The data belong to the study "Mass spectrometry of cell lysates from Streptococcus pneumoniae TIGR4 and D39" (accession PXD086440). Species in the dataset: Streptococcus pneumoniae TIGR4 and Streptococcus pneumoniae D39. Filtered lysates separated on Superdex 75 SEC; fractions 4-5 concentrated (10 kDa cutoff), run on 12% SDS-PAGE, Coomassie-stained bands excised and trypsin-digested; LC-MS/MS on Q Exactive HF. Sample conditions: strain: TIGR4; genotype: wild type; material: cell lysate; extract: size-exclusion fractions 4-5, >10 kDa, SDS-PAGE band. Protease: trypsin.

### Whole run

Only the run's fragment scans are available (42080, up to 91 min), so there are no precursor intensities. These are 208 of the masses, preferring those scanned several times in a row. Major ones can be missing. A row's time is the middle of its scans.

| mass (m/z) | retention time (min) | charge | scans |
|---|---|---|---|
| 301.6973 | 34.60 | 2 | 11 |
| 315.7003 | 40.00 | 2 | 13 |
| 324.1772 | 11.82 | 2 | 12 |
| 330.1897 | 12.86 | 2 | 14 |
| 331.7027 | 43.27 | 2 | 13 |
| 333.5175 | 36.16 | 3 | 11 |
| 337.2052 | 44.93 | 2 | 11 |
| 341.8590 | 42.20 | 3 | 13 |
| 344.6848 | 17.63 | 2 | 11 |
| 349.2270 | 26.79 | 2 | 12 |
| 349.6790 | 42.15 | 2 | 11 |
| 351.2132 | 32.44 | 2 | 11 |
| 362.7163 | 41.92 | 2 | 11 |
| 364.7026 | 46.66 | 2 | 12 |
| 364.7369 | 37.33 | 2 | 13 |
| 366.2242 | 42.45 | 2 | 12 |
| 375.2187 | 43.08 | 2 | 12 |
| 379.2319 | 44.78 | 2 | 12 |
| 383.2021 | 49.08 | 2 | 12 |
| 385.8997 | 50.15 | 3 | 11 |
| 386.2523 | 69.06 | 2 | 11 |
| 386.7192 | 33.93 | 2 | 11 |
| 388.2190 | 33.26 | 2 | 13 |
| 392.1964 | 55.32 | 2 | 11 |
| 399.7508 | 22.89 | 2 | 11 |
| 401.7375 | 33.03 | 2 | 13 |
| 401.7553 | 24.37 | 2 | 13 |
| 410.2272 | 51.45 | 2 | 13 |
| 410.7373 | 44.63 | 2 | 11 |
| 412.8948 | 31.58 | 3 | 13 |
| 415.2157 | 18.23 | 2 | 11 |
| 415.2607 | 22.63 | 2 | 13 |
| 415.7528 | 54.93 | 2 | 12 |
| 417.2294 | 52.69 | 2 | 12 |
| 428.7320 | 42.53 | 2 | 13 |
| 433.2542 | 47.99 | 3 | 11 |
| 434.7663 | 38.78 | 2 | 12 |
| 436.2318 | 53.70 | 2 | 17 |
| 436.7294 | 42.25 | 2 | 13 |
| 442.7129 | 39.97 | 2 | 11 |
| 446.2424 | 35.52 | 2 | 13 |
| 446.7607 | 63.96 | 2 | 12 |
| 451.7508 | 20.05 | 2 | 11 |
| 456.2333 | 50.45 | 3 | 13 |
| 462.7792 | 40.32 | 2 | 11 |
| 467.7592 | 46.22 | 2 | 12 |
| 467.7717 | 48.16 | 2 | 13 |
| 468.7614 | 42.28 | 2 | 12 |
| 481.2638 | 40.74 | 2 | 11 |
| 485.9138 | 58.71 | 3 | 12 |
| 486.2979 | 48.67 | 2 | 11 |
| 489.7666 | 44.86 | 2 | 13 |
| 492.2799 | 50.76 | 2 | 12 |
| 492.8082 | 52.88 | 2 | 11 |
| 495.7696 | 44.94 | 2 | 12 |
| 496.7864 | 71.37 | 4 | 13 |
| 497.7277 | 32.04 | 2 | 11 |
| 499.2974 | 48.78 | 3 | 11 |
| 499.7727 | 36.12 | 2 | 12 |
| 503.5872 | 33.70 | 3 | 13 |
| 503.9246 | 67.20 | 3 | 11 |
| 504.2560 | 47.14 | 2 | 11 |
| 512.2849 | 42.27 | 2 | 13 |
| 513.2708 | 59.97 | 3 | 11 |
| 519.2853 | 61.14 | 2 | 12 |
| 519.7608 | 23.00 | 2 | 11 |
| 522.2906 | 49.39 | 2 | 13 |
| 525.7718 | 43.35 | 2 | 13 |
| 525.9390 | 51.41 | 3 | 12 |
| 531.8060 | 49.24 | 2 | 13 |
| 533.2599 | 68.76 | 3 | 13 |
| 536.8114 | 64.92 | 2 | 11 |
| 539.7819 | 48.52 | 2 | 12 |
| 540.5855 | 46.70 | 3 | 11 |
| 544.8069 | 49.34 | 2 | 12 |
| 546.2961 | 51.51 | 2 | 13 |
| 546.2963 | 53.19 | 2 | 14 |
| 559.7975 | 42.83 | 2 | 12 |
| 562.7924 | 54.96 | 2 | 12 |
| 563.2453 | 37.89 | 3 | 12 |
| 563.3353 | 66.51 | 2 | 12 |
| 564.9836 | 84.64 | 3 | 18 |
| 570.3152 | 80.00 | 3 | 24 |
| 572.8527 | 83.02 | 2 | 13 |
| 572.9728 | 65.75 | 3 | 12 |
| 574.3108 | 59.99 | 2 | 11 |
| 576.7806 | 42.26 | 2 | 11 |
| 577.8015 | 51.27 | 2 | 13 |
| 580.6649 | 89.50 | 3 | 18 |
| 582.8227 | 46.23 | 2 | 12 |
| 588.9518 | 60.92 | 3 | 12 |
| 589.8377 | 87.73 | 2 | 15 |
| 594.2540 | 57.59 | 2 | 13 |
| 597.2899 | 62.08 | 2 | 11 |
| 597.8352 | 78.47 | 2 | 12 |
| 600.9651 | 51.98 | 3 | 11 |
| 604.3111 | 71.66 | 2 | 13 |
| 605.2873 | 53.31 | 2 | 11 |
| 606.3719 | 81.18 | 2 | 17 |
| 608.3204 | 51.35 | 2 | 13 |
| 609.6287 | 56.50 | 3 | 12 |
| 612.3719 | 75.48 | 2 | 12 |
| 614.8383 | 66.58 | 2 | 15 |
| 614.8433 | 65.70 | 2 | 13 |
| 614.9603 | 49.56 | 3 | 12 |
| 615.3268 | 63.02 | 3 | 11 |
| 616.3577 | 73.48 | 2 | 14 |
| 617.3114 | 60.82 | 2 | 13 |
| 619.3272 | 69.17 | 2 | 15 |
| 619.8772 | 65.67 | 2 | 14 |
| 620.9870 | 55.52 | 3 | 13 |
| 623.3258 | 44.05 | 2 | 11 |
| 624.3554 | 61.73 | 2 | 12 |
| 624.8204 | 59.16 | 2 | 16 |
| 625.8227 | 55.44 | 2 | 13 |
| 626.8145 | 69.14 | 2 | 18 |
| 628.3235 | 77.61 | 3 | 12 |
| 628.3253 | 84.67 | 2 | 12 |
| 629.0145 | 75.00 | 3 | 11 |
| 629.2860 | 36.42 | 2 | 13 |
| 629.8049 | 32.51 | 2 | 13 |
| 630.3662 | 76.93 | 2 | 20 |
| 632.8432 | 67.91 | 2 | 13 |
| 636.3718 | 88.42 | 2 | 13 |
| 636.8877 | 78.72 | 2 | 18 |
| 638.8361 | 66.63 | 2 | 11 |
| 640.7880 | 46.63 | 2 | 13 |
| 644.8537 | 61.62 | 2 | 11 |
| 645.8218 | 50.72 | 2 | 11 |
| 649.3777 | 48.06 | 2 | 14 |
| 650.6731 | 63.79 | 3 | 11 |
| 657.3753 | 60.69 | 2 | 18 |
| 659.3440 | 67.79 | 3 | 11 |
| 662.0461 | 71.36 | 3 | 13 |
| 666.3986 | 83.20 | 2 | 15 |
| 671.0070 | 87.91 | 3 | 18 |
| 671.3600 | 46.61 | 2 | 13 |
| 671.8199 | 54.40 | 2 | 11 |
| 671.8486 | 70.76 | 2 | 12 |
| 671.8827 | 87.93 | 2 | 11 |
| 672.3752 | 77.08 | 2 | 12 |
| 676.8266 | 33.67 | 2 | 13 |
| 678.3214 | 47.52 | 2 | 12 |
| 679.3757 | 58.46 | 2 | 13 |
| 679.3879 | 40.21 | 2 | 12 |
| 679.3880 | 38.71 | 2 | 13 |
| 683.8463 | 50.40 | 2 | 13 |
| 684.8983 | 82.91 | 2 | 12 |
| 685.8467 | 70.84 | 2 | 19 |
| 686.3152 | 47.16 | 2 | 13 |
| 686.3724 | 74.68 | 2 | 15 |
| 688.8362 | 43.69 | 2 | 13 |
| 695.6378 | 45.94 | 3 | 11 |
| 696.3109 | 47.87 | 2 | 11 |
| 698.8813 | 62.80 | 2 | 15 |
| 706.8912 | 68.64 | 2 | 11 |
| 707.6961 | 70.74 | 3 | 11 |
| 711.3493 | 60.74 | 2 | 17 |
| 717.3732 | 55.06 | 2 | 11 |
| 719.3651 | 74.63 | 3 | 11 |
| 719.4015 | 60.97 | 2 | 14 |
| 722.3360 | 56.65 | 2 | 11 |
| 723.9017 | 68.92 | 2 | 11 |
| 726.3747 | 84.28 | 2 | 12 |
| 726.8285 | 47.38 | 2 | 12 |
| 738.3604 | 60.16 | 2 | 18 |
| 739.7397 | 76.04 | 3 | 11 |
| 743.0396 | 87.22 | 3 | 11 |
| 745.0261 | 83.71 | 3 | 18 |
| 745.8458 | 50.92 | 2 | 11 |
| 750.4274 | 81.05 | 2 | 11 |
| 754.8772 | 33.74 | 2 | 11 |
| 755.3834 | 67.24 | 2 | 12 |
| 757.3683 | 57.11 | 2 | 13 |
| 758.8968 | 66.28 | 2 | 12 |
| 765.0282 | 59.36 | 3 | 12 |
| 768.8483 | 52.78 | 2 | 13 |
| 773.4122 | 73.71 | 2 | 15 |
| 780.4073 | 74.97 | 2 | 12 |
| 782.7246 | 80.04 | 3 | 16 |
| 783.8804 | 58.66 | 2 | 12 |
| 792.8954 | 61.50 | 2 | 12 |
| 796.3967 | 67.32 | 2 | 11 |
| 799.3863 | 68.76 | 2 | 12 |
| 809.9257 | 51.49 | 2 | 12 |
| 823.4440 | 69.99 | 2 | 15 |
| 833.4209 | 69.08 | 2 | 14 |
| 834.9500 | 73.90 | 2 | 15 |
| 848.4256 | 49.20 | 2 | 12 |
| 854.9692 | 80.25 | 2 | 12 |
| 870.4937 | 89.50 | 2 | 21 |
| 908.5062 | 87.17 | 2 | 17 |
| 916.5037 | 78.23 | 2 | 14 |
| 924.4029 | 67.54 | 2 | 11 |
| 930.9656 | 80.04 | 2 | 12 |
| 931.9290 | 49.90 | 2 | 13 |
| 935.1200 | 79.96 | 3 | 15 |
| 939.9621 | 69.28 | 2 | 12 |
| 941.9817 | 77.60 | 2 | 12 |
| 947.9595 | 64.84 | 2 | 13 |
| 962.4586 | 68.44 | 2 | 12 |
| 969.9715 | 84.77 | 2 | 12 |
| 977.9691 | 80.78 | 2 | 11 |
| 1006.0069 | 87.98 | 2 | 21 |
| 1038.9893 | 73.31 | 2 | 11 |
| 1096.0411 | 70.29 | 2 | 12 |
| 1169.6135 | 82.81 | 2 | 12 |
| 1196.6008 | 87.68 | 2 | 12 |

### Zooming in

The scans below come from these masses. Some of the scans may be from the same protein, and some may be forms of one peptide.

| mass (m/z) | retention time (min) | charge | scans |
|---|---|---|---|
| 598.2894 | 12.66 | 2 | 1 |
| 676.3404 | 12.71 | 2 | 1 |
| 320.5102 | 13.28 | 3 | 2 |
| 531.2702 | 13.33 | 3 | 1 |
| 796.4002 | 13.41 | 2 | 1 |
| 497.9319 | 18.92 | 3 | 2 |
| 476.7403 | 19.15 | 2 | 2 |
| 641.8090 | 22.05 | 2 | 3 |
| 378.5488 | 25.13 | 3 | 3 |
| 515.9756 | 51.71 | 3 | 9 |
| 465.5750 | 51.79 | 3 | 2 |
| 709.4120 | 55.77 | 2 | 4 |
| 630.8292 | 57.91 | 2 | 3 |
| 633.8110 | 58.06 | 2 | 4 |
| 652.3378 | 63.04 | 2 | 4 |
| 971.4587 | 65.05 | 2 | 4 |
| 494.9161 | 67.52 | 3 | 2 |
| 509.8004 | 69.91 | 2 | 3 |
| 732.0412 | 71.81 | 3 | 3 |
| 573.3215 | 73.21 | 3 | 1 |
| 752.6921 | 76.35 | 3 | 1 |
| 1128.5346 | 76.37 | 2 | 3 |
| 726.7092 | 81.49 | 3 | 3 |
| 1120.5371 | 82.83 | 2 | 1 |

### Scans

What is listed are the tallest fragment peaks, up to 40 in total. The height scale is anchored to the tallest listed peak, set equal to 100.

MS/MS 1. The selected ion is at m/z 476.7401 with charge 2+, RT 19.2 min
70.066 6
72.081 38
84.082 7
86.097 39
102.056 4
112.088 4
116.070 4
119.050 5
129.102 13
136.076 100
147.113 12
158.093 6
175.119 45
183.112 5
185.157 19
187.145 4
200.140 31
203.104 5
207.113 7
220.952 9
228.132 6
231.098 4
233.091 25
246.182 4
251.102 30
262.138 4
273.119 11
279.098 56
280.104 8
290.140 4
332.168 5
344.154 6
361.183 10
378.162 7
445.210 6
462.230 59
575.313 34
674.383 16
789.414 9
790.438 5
Matched peaks: V immonium (72.081), L/I immonium (86.097), R-NH3 immonium (112.088), Y immonium (136.076), y1-NH3 (158.093), y1 (175.119), a2 (251.102), y2-NH3 (273.119), b2 (279.098), y3-NH3 (344.154), y3 (361.183), b3 (378.162), y4 (462.230), y5 (575.313), y6 (674.383), y7 (789.414)
Sequence: YDVITADR, 99%
From: Protein translocase subunit SecA 1 (secA1, Q97PD6) (or a close relative)

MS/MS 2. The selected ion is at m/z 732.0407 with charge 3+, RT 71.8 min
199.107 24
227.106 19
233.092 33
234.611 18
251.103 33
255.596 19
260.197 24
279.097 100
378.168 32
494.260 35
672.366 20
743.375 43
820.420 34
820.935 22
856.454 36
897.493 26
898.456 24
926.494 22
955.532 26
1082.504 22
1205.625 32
Matched peaks: a2 (251.103), y2 (260.197), b2 (279.097), b3 (378.168), y4 (494.260)
Sequence: YDVITADRDLAPEIQSM(ox)IK, 60% or something unlisted, 40%
From: Protein translocase subunit SecA 1 (secA1, Q97PD6), if the peptide is right

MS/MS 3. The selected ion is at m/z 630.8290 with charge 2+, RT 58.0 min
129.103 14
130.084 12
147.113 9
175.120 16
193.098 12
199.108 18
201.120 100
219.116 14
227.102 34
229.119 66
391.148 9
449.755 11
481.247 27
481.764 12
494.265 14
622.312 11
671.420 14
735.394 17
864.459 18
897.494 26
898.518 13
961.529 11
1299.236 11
Matched peaks: y1-H2O (129.103), y1-NH3 (130.084), y1 (147.113), internal PE-CO (199.108), a2 (201.120), internal PE (227.102), b2 (229.119), y8++ (481.247), y4 (494.265), y5 (622.312), y6 (735.394), y7 (864.459)
Sequence: DLAPEIQSM(ox)IK, 99%
From: Protein translocase subunit SecA 1 (secA1, Q97PD6)

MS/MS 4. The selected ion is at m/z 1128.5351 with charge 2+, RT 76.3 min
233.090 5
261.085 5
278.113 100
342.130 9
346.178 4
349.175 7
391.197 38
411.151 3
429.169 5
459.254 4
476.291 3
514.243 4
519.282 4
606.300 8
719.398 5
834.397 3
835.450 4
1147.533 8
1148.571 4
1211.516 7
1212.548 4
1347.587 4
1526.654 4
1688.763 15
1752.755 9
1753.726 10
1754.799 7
Matched peaks: b2-NH3 (261.085), b2 (278.113), internal PED (342.130), y3 (349.175), b3 (391.197), y5 (519.282), y6 (606.300), y7 (719.398), y16 (1752.755)
Sequence: YNLLPEDSITM(ox)EDLSGLSDK, 90%
From: Protein translocase subunit SecA 1 (secA1, Q97PD6) (or a close relative)

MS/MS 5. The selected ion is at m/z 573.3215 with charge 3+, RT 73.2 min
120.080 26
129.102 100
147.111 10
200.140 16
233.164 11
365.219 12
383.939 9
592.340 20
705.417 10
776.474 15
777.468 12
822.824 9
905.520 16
Matched peaks: F immonium (120.080), y1-H2O (129.102), y1 (147.111), b2 (200.140), y3 (365.219), y5 (592.340), y6 (705.417), y7 (776.474), y8 (905.520)
Sequence: AKQDEKLEAILNFAK, 99%
From: Protein translocase subunit SecA 1 (secA1, Q97PD6) (or a close relative)

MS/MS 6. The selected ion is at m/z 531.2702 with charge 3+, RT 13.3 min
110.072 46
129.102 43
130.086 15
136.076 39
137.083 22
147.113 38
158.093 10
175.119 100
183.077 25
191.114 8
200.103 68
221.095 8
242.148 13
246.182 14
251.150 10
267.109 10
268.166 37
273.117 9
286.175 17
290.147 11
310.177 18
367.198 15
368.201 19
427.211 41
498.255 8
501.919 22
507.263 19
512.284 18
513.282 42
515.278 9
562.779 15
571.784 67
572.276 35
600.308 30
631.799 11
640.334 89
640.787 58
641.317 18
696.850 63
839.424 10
Matched peaks: H immonium (110.072), y1-NH3 (158.093), y1 (175.119), b2-NH3 (183.077), b2 (200.103), internal QI (242.148), internal IH (251.150), internal HE (267.109), b5++ (290.147), y10+++ (427.211), y8-H2O++ (498.255), y8++ (507.263), y9-H2O++ (562.779), y9++ (571.784), y5 (600.308), y10-NH3++ (631.799), y11++ (696.850)
Sequence: AQIHEQERPQAER, 90%
From: Protein translocase subunit SecA 1 (secA1, Q97PD6) (or a close relative)

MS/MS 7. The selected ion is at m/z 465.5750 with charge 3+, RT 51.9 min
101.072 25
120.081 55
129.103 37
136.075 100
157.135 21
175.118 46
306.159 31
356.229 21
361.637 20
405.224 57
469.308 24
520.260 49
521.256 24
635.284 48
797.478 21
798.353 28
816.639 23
Matched peaks: Q immonium (101.072), Y immonium (136.075), y1 (175.118), y2 (306.159), b3 (356.229), y3 (405.224), b4 (469.308), y4 (520.260), y5 (635.284), y6 (798.353)
Sequence: KQVLQYDDVMR, 99%
From: Protein translocase subunit SecA 1 (secA1, Q97PD6) (or a close relative)

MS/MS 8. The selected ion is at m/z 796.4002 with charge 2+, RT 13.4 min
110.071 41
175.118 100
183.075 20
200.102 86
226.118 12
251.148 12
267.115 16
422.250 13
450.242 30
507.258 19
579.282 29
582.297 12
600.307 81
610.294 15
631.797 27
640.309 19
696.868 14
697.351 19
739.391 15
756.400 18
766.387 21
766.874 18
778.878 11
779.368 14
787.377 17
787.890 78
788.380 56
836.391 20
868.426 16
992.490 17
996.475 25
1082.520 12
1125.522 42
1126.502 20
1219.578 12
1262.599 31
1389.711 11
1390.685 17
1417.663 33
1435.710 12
The same neutral mass as scan 6, at another charge and at about the same time. Shared peaks include that scan's b2, y1, y5 and y8++.
Matched peaks: H immonium (110.071), y1 (175.118), b2-NH3 (183.075), b2 (200.102), internal PQ (226.118), internal IH (251.148), a4 (422.250), b4 (450.242), y8++ (507.258), b5 (579.282), y5-H2O (582.297), y5 (600.307), y10-NH3++ (631.797), y10++ (640.309), y6-NH3 (739.391), y6 (756.400), precursor-NH3++ (787.890), b7 (836.391), y7-NH3 (868.426), b8 (992.490), y8-NH3 (996.475), y9-NH3 (1125.522), y10-NH3 (1262.599), b12 (1417.663)
Sequence: AQIHEQERPQAER, 99%
From: Protein translocase subunit SecA 1 (secA1, Q97PD6) (or a close relative)

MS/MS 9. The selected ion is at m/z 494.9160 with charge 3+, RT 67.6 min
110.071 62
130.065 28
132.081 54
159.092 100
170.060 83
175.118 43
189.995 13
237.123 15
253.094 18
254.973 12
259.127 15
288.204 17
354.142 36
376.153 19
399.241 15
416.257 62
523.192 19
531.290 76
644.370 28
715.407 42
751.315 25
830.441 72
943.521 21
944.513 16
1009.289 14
Matched peaks: H immonium (110.071), W immonium (159.092), y1 (175.118), internal DH (253.094), y2 (288.204), internal TDH (354.142), y3-NH3 (399.241), y3 (416.257), y4 (531.290), y5 (644.370), y6 (715.407), y7 (830.441), y8 (943.521)
Sequence: WTDHIDALDQLR, 99%
From: Protein translocase subunit SecA 1 (secA1, Q97PD6) (or a close relative)

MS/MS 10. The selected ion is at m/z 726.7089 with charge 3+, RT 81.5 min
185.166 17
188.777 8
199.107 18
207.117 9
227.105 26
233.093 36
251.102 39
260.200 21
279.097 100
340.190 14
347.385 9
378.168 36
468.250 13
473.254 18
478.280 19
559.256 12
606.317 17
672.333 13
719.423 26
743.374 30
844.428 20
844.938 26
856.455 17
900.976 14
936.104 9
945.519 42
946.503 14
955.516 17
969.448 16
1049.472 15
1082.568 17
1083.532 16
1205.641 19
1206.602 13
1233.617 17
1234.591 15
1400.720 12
Matched peaks: a2 (251.102), y2 (260.200), b2 (279.097), b3 (378.168), y8++ (473.254), y5 (606.317), y6 (719.423), y15++ (844.428), y16++ (900.976), y8 (945.519), b9 (1049.472), b11 (1233.617)
Sequence: YDVITADRDLAPEIQSMIK, 65% or YDVITADRDLAPEIQAM(ox)IK, 25%
Another sequence also explains some of the peaks.
From: Protein translocase subunit SecA 1 (secA1, Q97PD6), if the peptide is right

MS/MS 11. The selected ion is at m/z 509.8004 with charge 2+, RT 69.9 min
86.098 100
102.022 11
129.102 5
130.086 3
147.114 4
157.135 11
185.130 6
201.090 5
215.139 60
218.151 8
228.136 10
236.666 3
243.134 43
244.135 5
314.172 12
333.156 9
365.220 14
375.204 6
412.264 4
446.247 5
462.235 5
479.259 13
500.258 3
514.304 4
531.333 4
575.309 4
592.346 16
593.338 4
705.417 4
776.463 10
Against scan 5, this peptide measures about 699.36 Da lighter. Recurring here: scan 5's y1, y3, y5, y6 and y7.
Matched peaks: L/I immonium (86.098), y1-H2O (129.102), y1-NH3 (130.086), y1 (147.114), internal AI-CO (157.135), internal AI (185.130), a2 (215.139), y2 (218.151), internal LN (228.136), b2 (243.134), b2 iso1 (244.135), b3 (314.172), internal NFA (333.156), y3 (365.220), internal LNF (375.204), y4-NH3 (462.235), y4 (479.259), y5-NH3 (575.309), y5 (592.346), y6 (705.417), y7 (776.463)
Sequence: LEAILNFAK, 99%
From: Protein translocase subunit SecA 1 (secA1, Q97PD6) (or a close relative)

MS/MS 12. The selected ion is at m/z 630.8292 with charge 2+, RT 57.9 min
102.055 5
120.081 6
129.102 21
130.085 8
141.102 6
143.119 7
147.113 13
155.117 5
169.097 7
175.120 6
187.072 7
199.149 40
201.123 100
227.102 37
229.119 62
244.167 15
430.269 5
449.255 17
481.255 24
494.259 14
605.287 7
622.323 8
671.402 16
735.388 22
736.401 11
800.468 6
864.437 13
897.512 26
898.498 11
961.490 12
The same precursor as scan 3 and at about the same time. The peaks in common include scan 3's b2, y1, y4, y5 and y8++.
Matched peaks: E immonium (102.055), y1-H2O (129.102), y1-NH3 (130.085), internal AP-CO (141.102), y1 (147.113), internal AP (169.097), a2 (201.123), internal PE (227.102), b2 (229.119), y8-CH4SO++ (449.255), y8++ (481.255), y4 (494.259), y5-NH3 (605.287), y5 (622.323), y7 (864.437), y8 (961.490)
Sequence: DLAPEIQSM(ox)IK, 99%
From: Protein translocase subunit SecA 1 (secA1, Q97PD6)

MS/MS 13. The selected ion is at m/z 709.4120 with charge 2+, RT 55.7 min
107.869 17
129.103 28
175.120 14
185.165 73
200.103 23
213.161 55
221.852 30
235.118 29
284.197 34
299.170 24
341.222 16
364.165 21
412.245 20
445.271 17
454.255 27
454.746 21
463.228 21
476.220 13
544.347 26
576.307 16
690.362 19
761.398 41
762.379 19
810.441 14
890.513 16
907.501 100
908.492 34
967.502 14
Matched peaks: y1-H2O (129.103), a2 (185.165), internal AAG (200.103), b2 (213.161), internal PH (235.118), b3 (284.197), internal LNA (299.170), internal PHE (364.165), y4 (445.271), y8++ (454.255), internal VPHE (463.228), y5 (544.347), internal PHEVLN (690.362), y7 (810.441), y8 (907.501)
Sequence: LVAAGVPHEVLNAK, 90%
From: Protein translocase subunit SecA 1 (secA1, Q97PD6) (or a close relative)

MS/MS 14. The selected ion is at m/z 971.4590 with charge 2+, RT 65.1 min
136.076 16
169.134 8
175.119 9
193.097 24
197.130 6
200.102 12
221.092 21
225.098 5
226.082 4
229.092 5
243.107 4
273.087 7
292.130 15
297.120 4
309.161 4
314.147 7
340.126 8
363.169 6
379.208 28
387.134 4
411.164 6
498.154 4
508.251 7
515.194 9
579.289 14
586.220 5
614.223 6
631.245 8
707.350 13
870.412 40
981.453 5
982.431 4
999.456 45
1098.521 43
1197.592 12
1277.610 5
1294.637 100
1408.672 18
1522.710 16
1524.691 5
Matched peaks: Y immonium (136.076), internal PV-CO (169.134), y1 (175.119), a2 (193.097), internal PV (197.130), internal AQ (200.102), b2 (221.092), internal NN (229.092), internal QN (243.107), b3 (292.130), internal AQN (314.147), internal YAQ (363.169), y3 (379.208), y4 (508.251), y5 (579.289), b6-NH3 (631.245), y6 (707.350), y7 (870.412), y8-H2O (981.453), y8-NH3 (982.431), y8 (999.456), y9 (1098.521), y10 (1197.592), y11-NH3 (1277.610), y11 (1294.637), y12 (1408.672), y13 (1522.710)
Sequence: GYAQNNPVVEYQAEGFR, 99%
From: Protein translocase subunit SecA 1 (secA1, Q97PD6) (or a close relative)

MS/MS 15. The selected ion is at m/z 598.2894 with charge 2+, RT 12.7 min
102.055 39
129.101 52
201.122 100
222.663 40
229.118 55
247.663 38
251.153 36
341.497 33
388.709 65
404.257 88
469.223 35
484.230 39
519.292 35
Matched peaks: E immonium (102.055), y1-H2O (129.101), a2 (201.122), b2 (229.118), y3 (404.257), y8++ (484.230), y4 (519.292)
Sequence: VEGNNYDTRK, 90%
From: Protein translocase subunit SecA 1 (secA1, Q97PD6) (or a close relative)

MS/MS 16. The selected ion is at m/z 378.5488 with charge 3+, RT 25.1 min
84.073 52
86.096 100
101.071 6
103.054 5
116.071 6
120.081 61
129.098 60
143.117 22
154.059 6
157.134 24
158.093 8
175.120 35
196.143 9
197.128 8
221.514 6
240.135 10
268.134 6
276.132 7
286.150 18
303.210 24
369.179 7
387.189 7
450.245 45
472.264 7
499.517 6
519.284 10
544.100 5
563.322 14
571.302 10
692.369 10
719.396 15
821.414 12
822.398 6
Matched peaks: L/I immonium (86.096), Q immonium (101.071), F immonium (120.081), a2 (157.134), y1-NH3 (158.093), y1 (175.120), internal FQ (276.132), y2-NH3 (286.150), internal KEE (387.189), y3 (450.245), y4 (563.322), b5 (571.302), y5 (692.369), y6 (821.414)
Sequence: AIKEELFQR, 99%
From: Protein translocase subunit SecA 1 (secA1, Q97PD6) (or a close relative)

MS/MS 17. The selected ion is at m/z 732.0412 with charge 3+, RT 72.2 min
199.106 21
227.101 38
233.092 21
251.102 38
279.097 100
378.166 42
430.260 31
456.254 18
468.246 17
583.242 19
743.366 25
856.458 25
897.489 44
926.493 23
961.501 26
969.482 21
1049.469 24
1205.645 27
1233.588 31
Matched peaks: internal PE-CO (199.106), internal PE (227.101), a2 (251.102), b2 (279.097), b3 (378.166), internal RDLA (456.254), internal PEIQ (468.246), y8 (961.501), b9 (1049.469), b11 (1233.588)
Sequence: YDVITADRDLAPEIQSM(ox)IK, 60% or something unlisted, 40%
From: Protein translocase subunit SecA 1 (secA1, Q97PD6), if the peptide is right

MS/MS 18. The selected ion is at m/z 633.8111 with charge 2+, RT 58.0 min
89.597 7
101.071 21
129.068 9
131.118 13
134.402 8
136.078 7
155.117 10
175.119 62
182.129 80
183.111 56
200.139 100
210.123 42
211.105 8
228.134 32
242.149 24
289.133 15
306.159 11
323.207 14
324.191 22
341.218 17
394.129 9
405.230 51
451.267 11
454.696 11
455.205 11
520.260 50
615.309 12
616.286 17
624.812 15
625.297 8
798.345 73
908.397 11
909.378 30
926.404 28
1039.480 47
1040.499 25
Against scan 7, the neutral mass is about 128.10 Da lighter. The peaks in common include that scan's y1, y2, y3, y4 and y6. Shifted by that mass: scan 7's b3 to 228.134 (b2 here), b4 to 341.218 (b3 here).
Matched peaks: a1 (101.071), Y immonium (136.078), y1 (175.119), a2 (200.139), b2-H2O (210.123), b2-NH3 (211.105), b2 (228.134), internal LQ (242.149), y2-NH3 (289.133), y2 (306.159), b3-H2O (323.207), b3-NH3 (324.191), b3 (341.218), y3 (405.230), b4-H2O (451.267), y7-H2O++ (454.696), y4 (520.260), b5-NH3 (615.309), precursor-H2O++ (624.812), precursor-NH3++ (625.297), y6 (798.345), y7-H2O (908.397), y7-NH3 (909.378), y7 (926.404), y8 (1039.480)
Sequence: QVLQYDDVMR, 99%
From: Protein translocase subunit SecA 1 (secA1, Q97PD6) (or a close relative)

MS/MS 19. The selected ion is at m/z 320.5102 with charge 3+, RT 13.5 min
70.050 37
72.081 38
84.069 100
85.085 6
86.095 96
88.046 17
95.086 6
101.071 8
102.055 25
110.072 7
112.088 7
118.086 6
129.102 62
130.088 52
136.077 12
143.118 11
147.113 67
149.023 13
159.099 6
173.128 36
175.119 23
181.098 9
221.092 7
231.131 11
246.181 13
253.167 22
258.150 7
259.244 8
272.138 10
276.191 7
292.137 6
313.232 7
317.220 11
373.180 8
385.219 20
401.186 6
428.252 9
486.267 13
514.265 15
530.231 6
Matched peaks: V immonium (72.081), L/I immonium (86.095), E immonium (102.055), R-NH3 immonium (112.088), y1-H2O (129.102), y1-NH3 (130.088), y1 (147.113), y2 (246.181), b2-NH3 (253.167), y3 (317.220), b3 (385.219), y4-H2O (428.252), a4 (486.267), b4 (514.265)
Sequence: LRDEEAVK, 99%
From: Protein translocase subunit SecA 1 (secA1, Q97PD6) (or a close relative)

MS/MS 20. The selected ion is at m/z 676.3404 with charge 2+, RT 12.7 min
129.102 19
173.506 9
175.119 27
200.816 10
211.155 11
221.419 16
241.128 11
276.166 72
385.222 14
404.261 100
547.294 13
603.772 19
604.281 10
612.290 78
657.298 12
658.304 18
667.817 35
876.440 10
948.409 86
Matched peaks: y1-H2O (129.102), b3 (385.222), y3 (404.261), precursor-NH3++ (667.817), b8 (948.409)
Sequence: RVEGNNYDTRK, 60% or something unlisted, 40%
From: Protein translocase subunit SecA 1 (secA1, Q97PD6) (or a close relative), if the peptide is right

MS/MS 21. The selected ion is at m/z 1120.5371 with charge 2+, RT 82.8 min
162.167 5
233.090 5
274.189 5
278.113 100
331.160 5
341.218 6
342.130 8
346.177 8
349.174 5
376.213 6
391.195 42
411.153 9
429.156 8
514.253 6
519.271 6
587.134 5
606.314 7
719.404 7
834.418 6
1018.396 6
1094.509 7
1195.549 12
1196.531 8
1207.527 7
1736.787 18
Compared with scan 4, this peptide measures about 16.00 Da lighter. Shared peaks include scan 4's b2, b3, y3, y5, y6 and y7. Shifted by that mass: scan 4's y16 to 1736.787.
Matched peaks: b2 (278.113), y3-H2O (331.160), internal NLL (341.218), internal PED (342.130), internal ITM (346.177), y3 (349.174), b3 (391.195), y5 (519.271), y6 (606.314), y7 (719.404), y8 (834.418), y10 (1094.509), y11 (1195.549), y16 (1736.787)
Sequence: YNLLPEDSITMEDLSGLSDK, 99%
From: Protein translocase subunit SecA 1 (secA1, Q97PD6) (or a close relative)

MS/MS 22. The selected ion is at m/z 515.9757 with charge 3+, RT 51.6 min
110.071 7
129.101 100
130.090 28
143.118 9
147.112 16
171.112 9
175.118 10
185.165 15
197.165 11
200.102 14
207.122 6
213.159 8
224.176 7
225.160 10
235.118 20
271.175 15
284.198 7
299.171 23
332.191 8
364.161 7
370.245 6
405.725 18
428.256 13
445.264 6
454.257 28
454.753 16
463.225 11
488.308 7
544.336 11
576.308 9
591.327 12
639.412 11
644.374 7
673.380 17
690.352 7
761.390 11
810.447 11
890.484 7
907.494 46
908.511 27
Relative to scan 13, this peptide measures about 128.10 Da heavier. Recurring here: scan 13's y5, y7, y8 and y8++.
Matched peaks: H immonium (110.071), y1-H2O (129.101), y1 (147.112), internal AAG (200.102), b2-H2O (224.176), b2-NH3 (225.160), internal LNA (299.171), y3 (332.191), internal PHE (364.161), y7++ (405.725), y4-NH3 (428.256), y8++ (454.257), internal VPHE (463.225), y5 (544.336), internal PHEVL (576.308), b7 (639.412), y6 (673.380), internal PHEVLN (690.352), y7 (810.447), y8-NH3 (890.484), y8 (907.494)
Sequence: KLVAAGVPHEVLNAK, 90%
From: Protein translocase subunit SecA 1 (secA1, Q97PD6) (or a close relative)

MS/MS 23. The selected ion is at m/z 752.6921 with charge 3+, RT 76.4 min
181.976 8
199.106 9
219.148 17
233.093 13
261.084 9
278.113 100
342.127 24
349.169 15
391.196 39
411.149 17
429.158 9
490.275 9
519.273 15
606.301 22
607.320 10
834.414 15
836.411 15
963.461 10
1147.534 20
Same neutral mass as scan 4, in a different charge state and at about the same time. The peaks in common include that scan's b2, b3, y3, y5 and y6.
Matched peaks: b2-NH3 (261.084), b2 (278.113), internal PED (342.127), y3 (349.169), b3 (391.196), internal PEDS (429.158), y5 (519.273), y6 (606.301), y8 (834.414), y9 (963.461), y11-CH4SO (1147.534)
Sequence: YNLLPEDSITM(ox)EDLSGLSDK, 90%
From: Protein translocase subunit SecA 1 (secA1, Q97PD6) (or a close relative)

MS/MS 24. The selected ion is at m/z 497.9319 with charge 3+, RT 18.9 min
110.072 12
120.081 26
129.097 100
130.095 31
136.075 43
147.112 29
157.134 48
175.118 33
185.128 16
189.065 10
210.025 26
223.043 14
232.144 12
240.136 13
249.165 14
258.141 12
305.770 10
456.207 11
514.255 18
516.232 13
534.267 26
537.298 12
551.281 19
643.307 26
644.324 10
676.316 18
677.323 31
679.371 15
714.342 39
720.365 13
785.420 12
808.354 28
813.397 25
Matched peaks: F immonium (120.081), y1 (147.112), y2-NH3 (258.141), b4 (514.255), y4 (551.281), b5 (643.307), y5 (679.371), b6 (714.342), b7 (813.397)
Sequence: LRDEEAVKEFQK, 99%
From: Protein translocase subunit SecA 1 (secA1, Q97PD6) (or a close relative)

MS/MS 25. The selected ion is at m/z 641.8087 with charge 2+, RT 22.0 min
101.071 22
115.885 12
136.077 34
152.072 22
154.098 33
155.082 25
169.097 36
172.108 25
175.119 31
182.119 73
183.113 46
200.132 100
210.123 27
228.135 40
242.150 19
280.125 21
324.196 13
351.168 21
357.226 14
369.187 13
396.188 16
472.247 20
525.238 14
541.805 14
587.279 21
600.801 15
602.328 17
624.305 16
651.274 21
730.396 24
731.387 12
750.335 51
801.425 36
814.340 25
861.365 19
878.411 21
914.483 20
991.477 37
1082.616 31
Relative to scan 18, the neutral mass is about 16.00 Da heavier. The peaks in common include scan 18's b2 and y1. Shifted by that mass: scan 18's y6 to 814.340.
Matched peaks: a1 (101.071), Y immonium (136.077), y1 (175.119), b2-H2O (210.123), b2 (228.135), b3-NH3 (324.196), y3-CH4SO (357.226), y5-CH4SO (587.279), y5 (651.274), y6 (814.340)
Sequence: QVLQYDDVM(ox)R, 90%
From: Protein translocase subunit SecA 1 (secA1, Q97PD6) (or a close relative)

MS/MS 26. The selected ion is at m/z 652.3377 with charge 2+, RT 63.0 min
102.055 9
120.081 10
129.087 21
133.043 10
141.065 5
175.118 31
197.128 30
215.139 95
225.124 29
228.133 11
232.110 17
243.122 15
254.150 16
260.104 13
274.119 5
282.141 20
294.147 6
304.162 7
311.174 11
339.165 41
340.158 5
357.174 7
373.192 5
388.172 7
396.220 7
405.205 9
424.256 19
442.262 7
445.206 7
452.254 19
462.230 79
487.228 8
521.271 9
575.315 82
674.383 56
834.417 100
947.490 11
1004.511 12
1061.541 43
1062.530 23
Matched peaks: a1 (102.055), C(cam) immonium (133.043), y1 (175.118), a2 (215.139), b2-H2O (225.124), internal LGG (228.133), internal C(cam)V-CO (232.110), internal C(cam)V (260.104), internal LC(cam) (274.119), b3-H2O (282.141), y2 (304.162), b4-H2O (339.165), b4 (357.174), internal LC(cam)V (373.192), y3 (405.205), y4-NH3 (445.206), b5-H2O (452.254), y4 (462.230), y5 (575.315), y6 (674.383), y7 (834.417), y8 (947.490), y9 (1004.511), y10 (1061.541)
Sequence: ELGGLC(cam)VIGTER, 99%
From: Protein translocase subunit SecA 1 (secA1, Q97PD6) (or a close relative)

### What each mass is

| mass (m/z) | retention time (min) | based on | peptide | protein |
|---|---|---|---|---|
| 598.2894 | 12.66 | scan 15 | VEGNNYDTRK | secA1 (or a close relative) |
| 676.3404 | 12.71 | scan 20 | RVEGNNYDTRK (uncertain) | secA1 (or a close relative), if the peptide is right |
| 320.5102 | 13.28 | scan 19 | LRDEEAVK | secA1 (or a close relative) |
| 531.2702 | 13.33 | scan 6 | AQIHEQERPQAER | secA1 (or a close relative) |
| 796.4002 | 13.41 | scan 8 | AQIHEQERPQAER | secA1 (or a close relative) |
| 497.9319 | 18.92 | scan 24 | LRDEEAVKEFQK | secA1 (or a close relative) |
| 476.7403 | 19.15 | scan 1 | YDVITADR | secA1 (or a close relative) |
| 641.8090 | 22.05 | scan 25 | QVLQYDDVM(ox)R | secA1 (or a close relative) |
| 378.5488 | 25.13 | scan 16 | AIKEELFQR | secA1 (or a close relative) |
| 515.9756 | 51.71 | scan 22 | KLVAAGVPHEVLNAK | secA1 (or a close relative) |
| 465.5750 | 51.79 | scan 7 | KQVLQYDDVMR | secA1 (or a close relative) |
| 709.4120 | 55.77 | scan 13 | LVAAGVPHEVLNAK | secA1 (or a close relative) |
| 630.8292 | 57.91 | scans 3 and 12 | DLAPEIQSM(ox)IK | secA1 |
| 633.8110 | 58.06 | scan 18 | QVLQYDDVMR | secA1 (or a close relative) |
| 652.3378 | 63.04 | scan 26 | ELGGLC(cam)VIGTER | secA1 (or a close relative) |
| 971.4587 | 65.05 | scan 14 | GYAQNNPVVEYQAEGFR | secA1 (or a close relative) |
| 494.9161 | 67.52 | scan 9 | WTDHIDALDQLR | secA1 (or a close relative) |
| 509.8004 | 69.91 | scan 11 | LEAILNFAK | secA1 (or a close relative) |
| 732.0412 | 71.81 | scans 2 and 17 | YDVITADRDLAPEIQSM(ox)IK (uncertain) | secA1, if the peptide is right |
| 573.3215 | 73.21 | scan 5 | AKQDEKLEAILNFAK | secA1 (or a close relative) |
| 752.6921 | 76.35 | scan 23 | YNLLPEDSITM(ox)EDLSGLSDK | secA1 (or a close relative) |
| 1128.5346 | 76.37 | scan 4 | YNLLPEDSITM(ox)EDLSGLSDK | secA1 (or a close relative) |
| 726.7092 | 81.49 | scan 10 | YDVITADRDLAPEIQSMIK (uncertain) | secA1, if the peptide is right |
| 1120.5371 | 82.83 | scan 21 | YNLLPEDSITMEDLSGLSDK | secA1 (or a close relative) |

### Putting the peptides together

- Scans 1, 3, 4, 5, 6, 7, 8, 9, 11, 12, 13, 14, 15, 16, 18, 19, 21, 22, 23, 24, 25 and 26: 17 peptides of Protein translocase subunit SecA 1 (secA1, Q97PD6). These scans cover residues 449-463, 502-513, 585-604, 615-633, 646-689, 701-712, 723-734, 741-757 and 777-789 of its 837 residues. 16 of the peptides could also come from a close relative. Scans 2, 10, 17 and 20 may belong here too.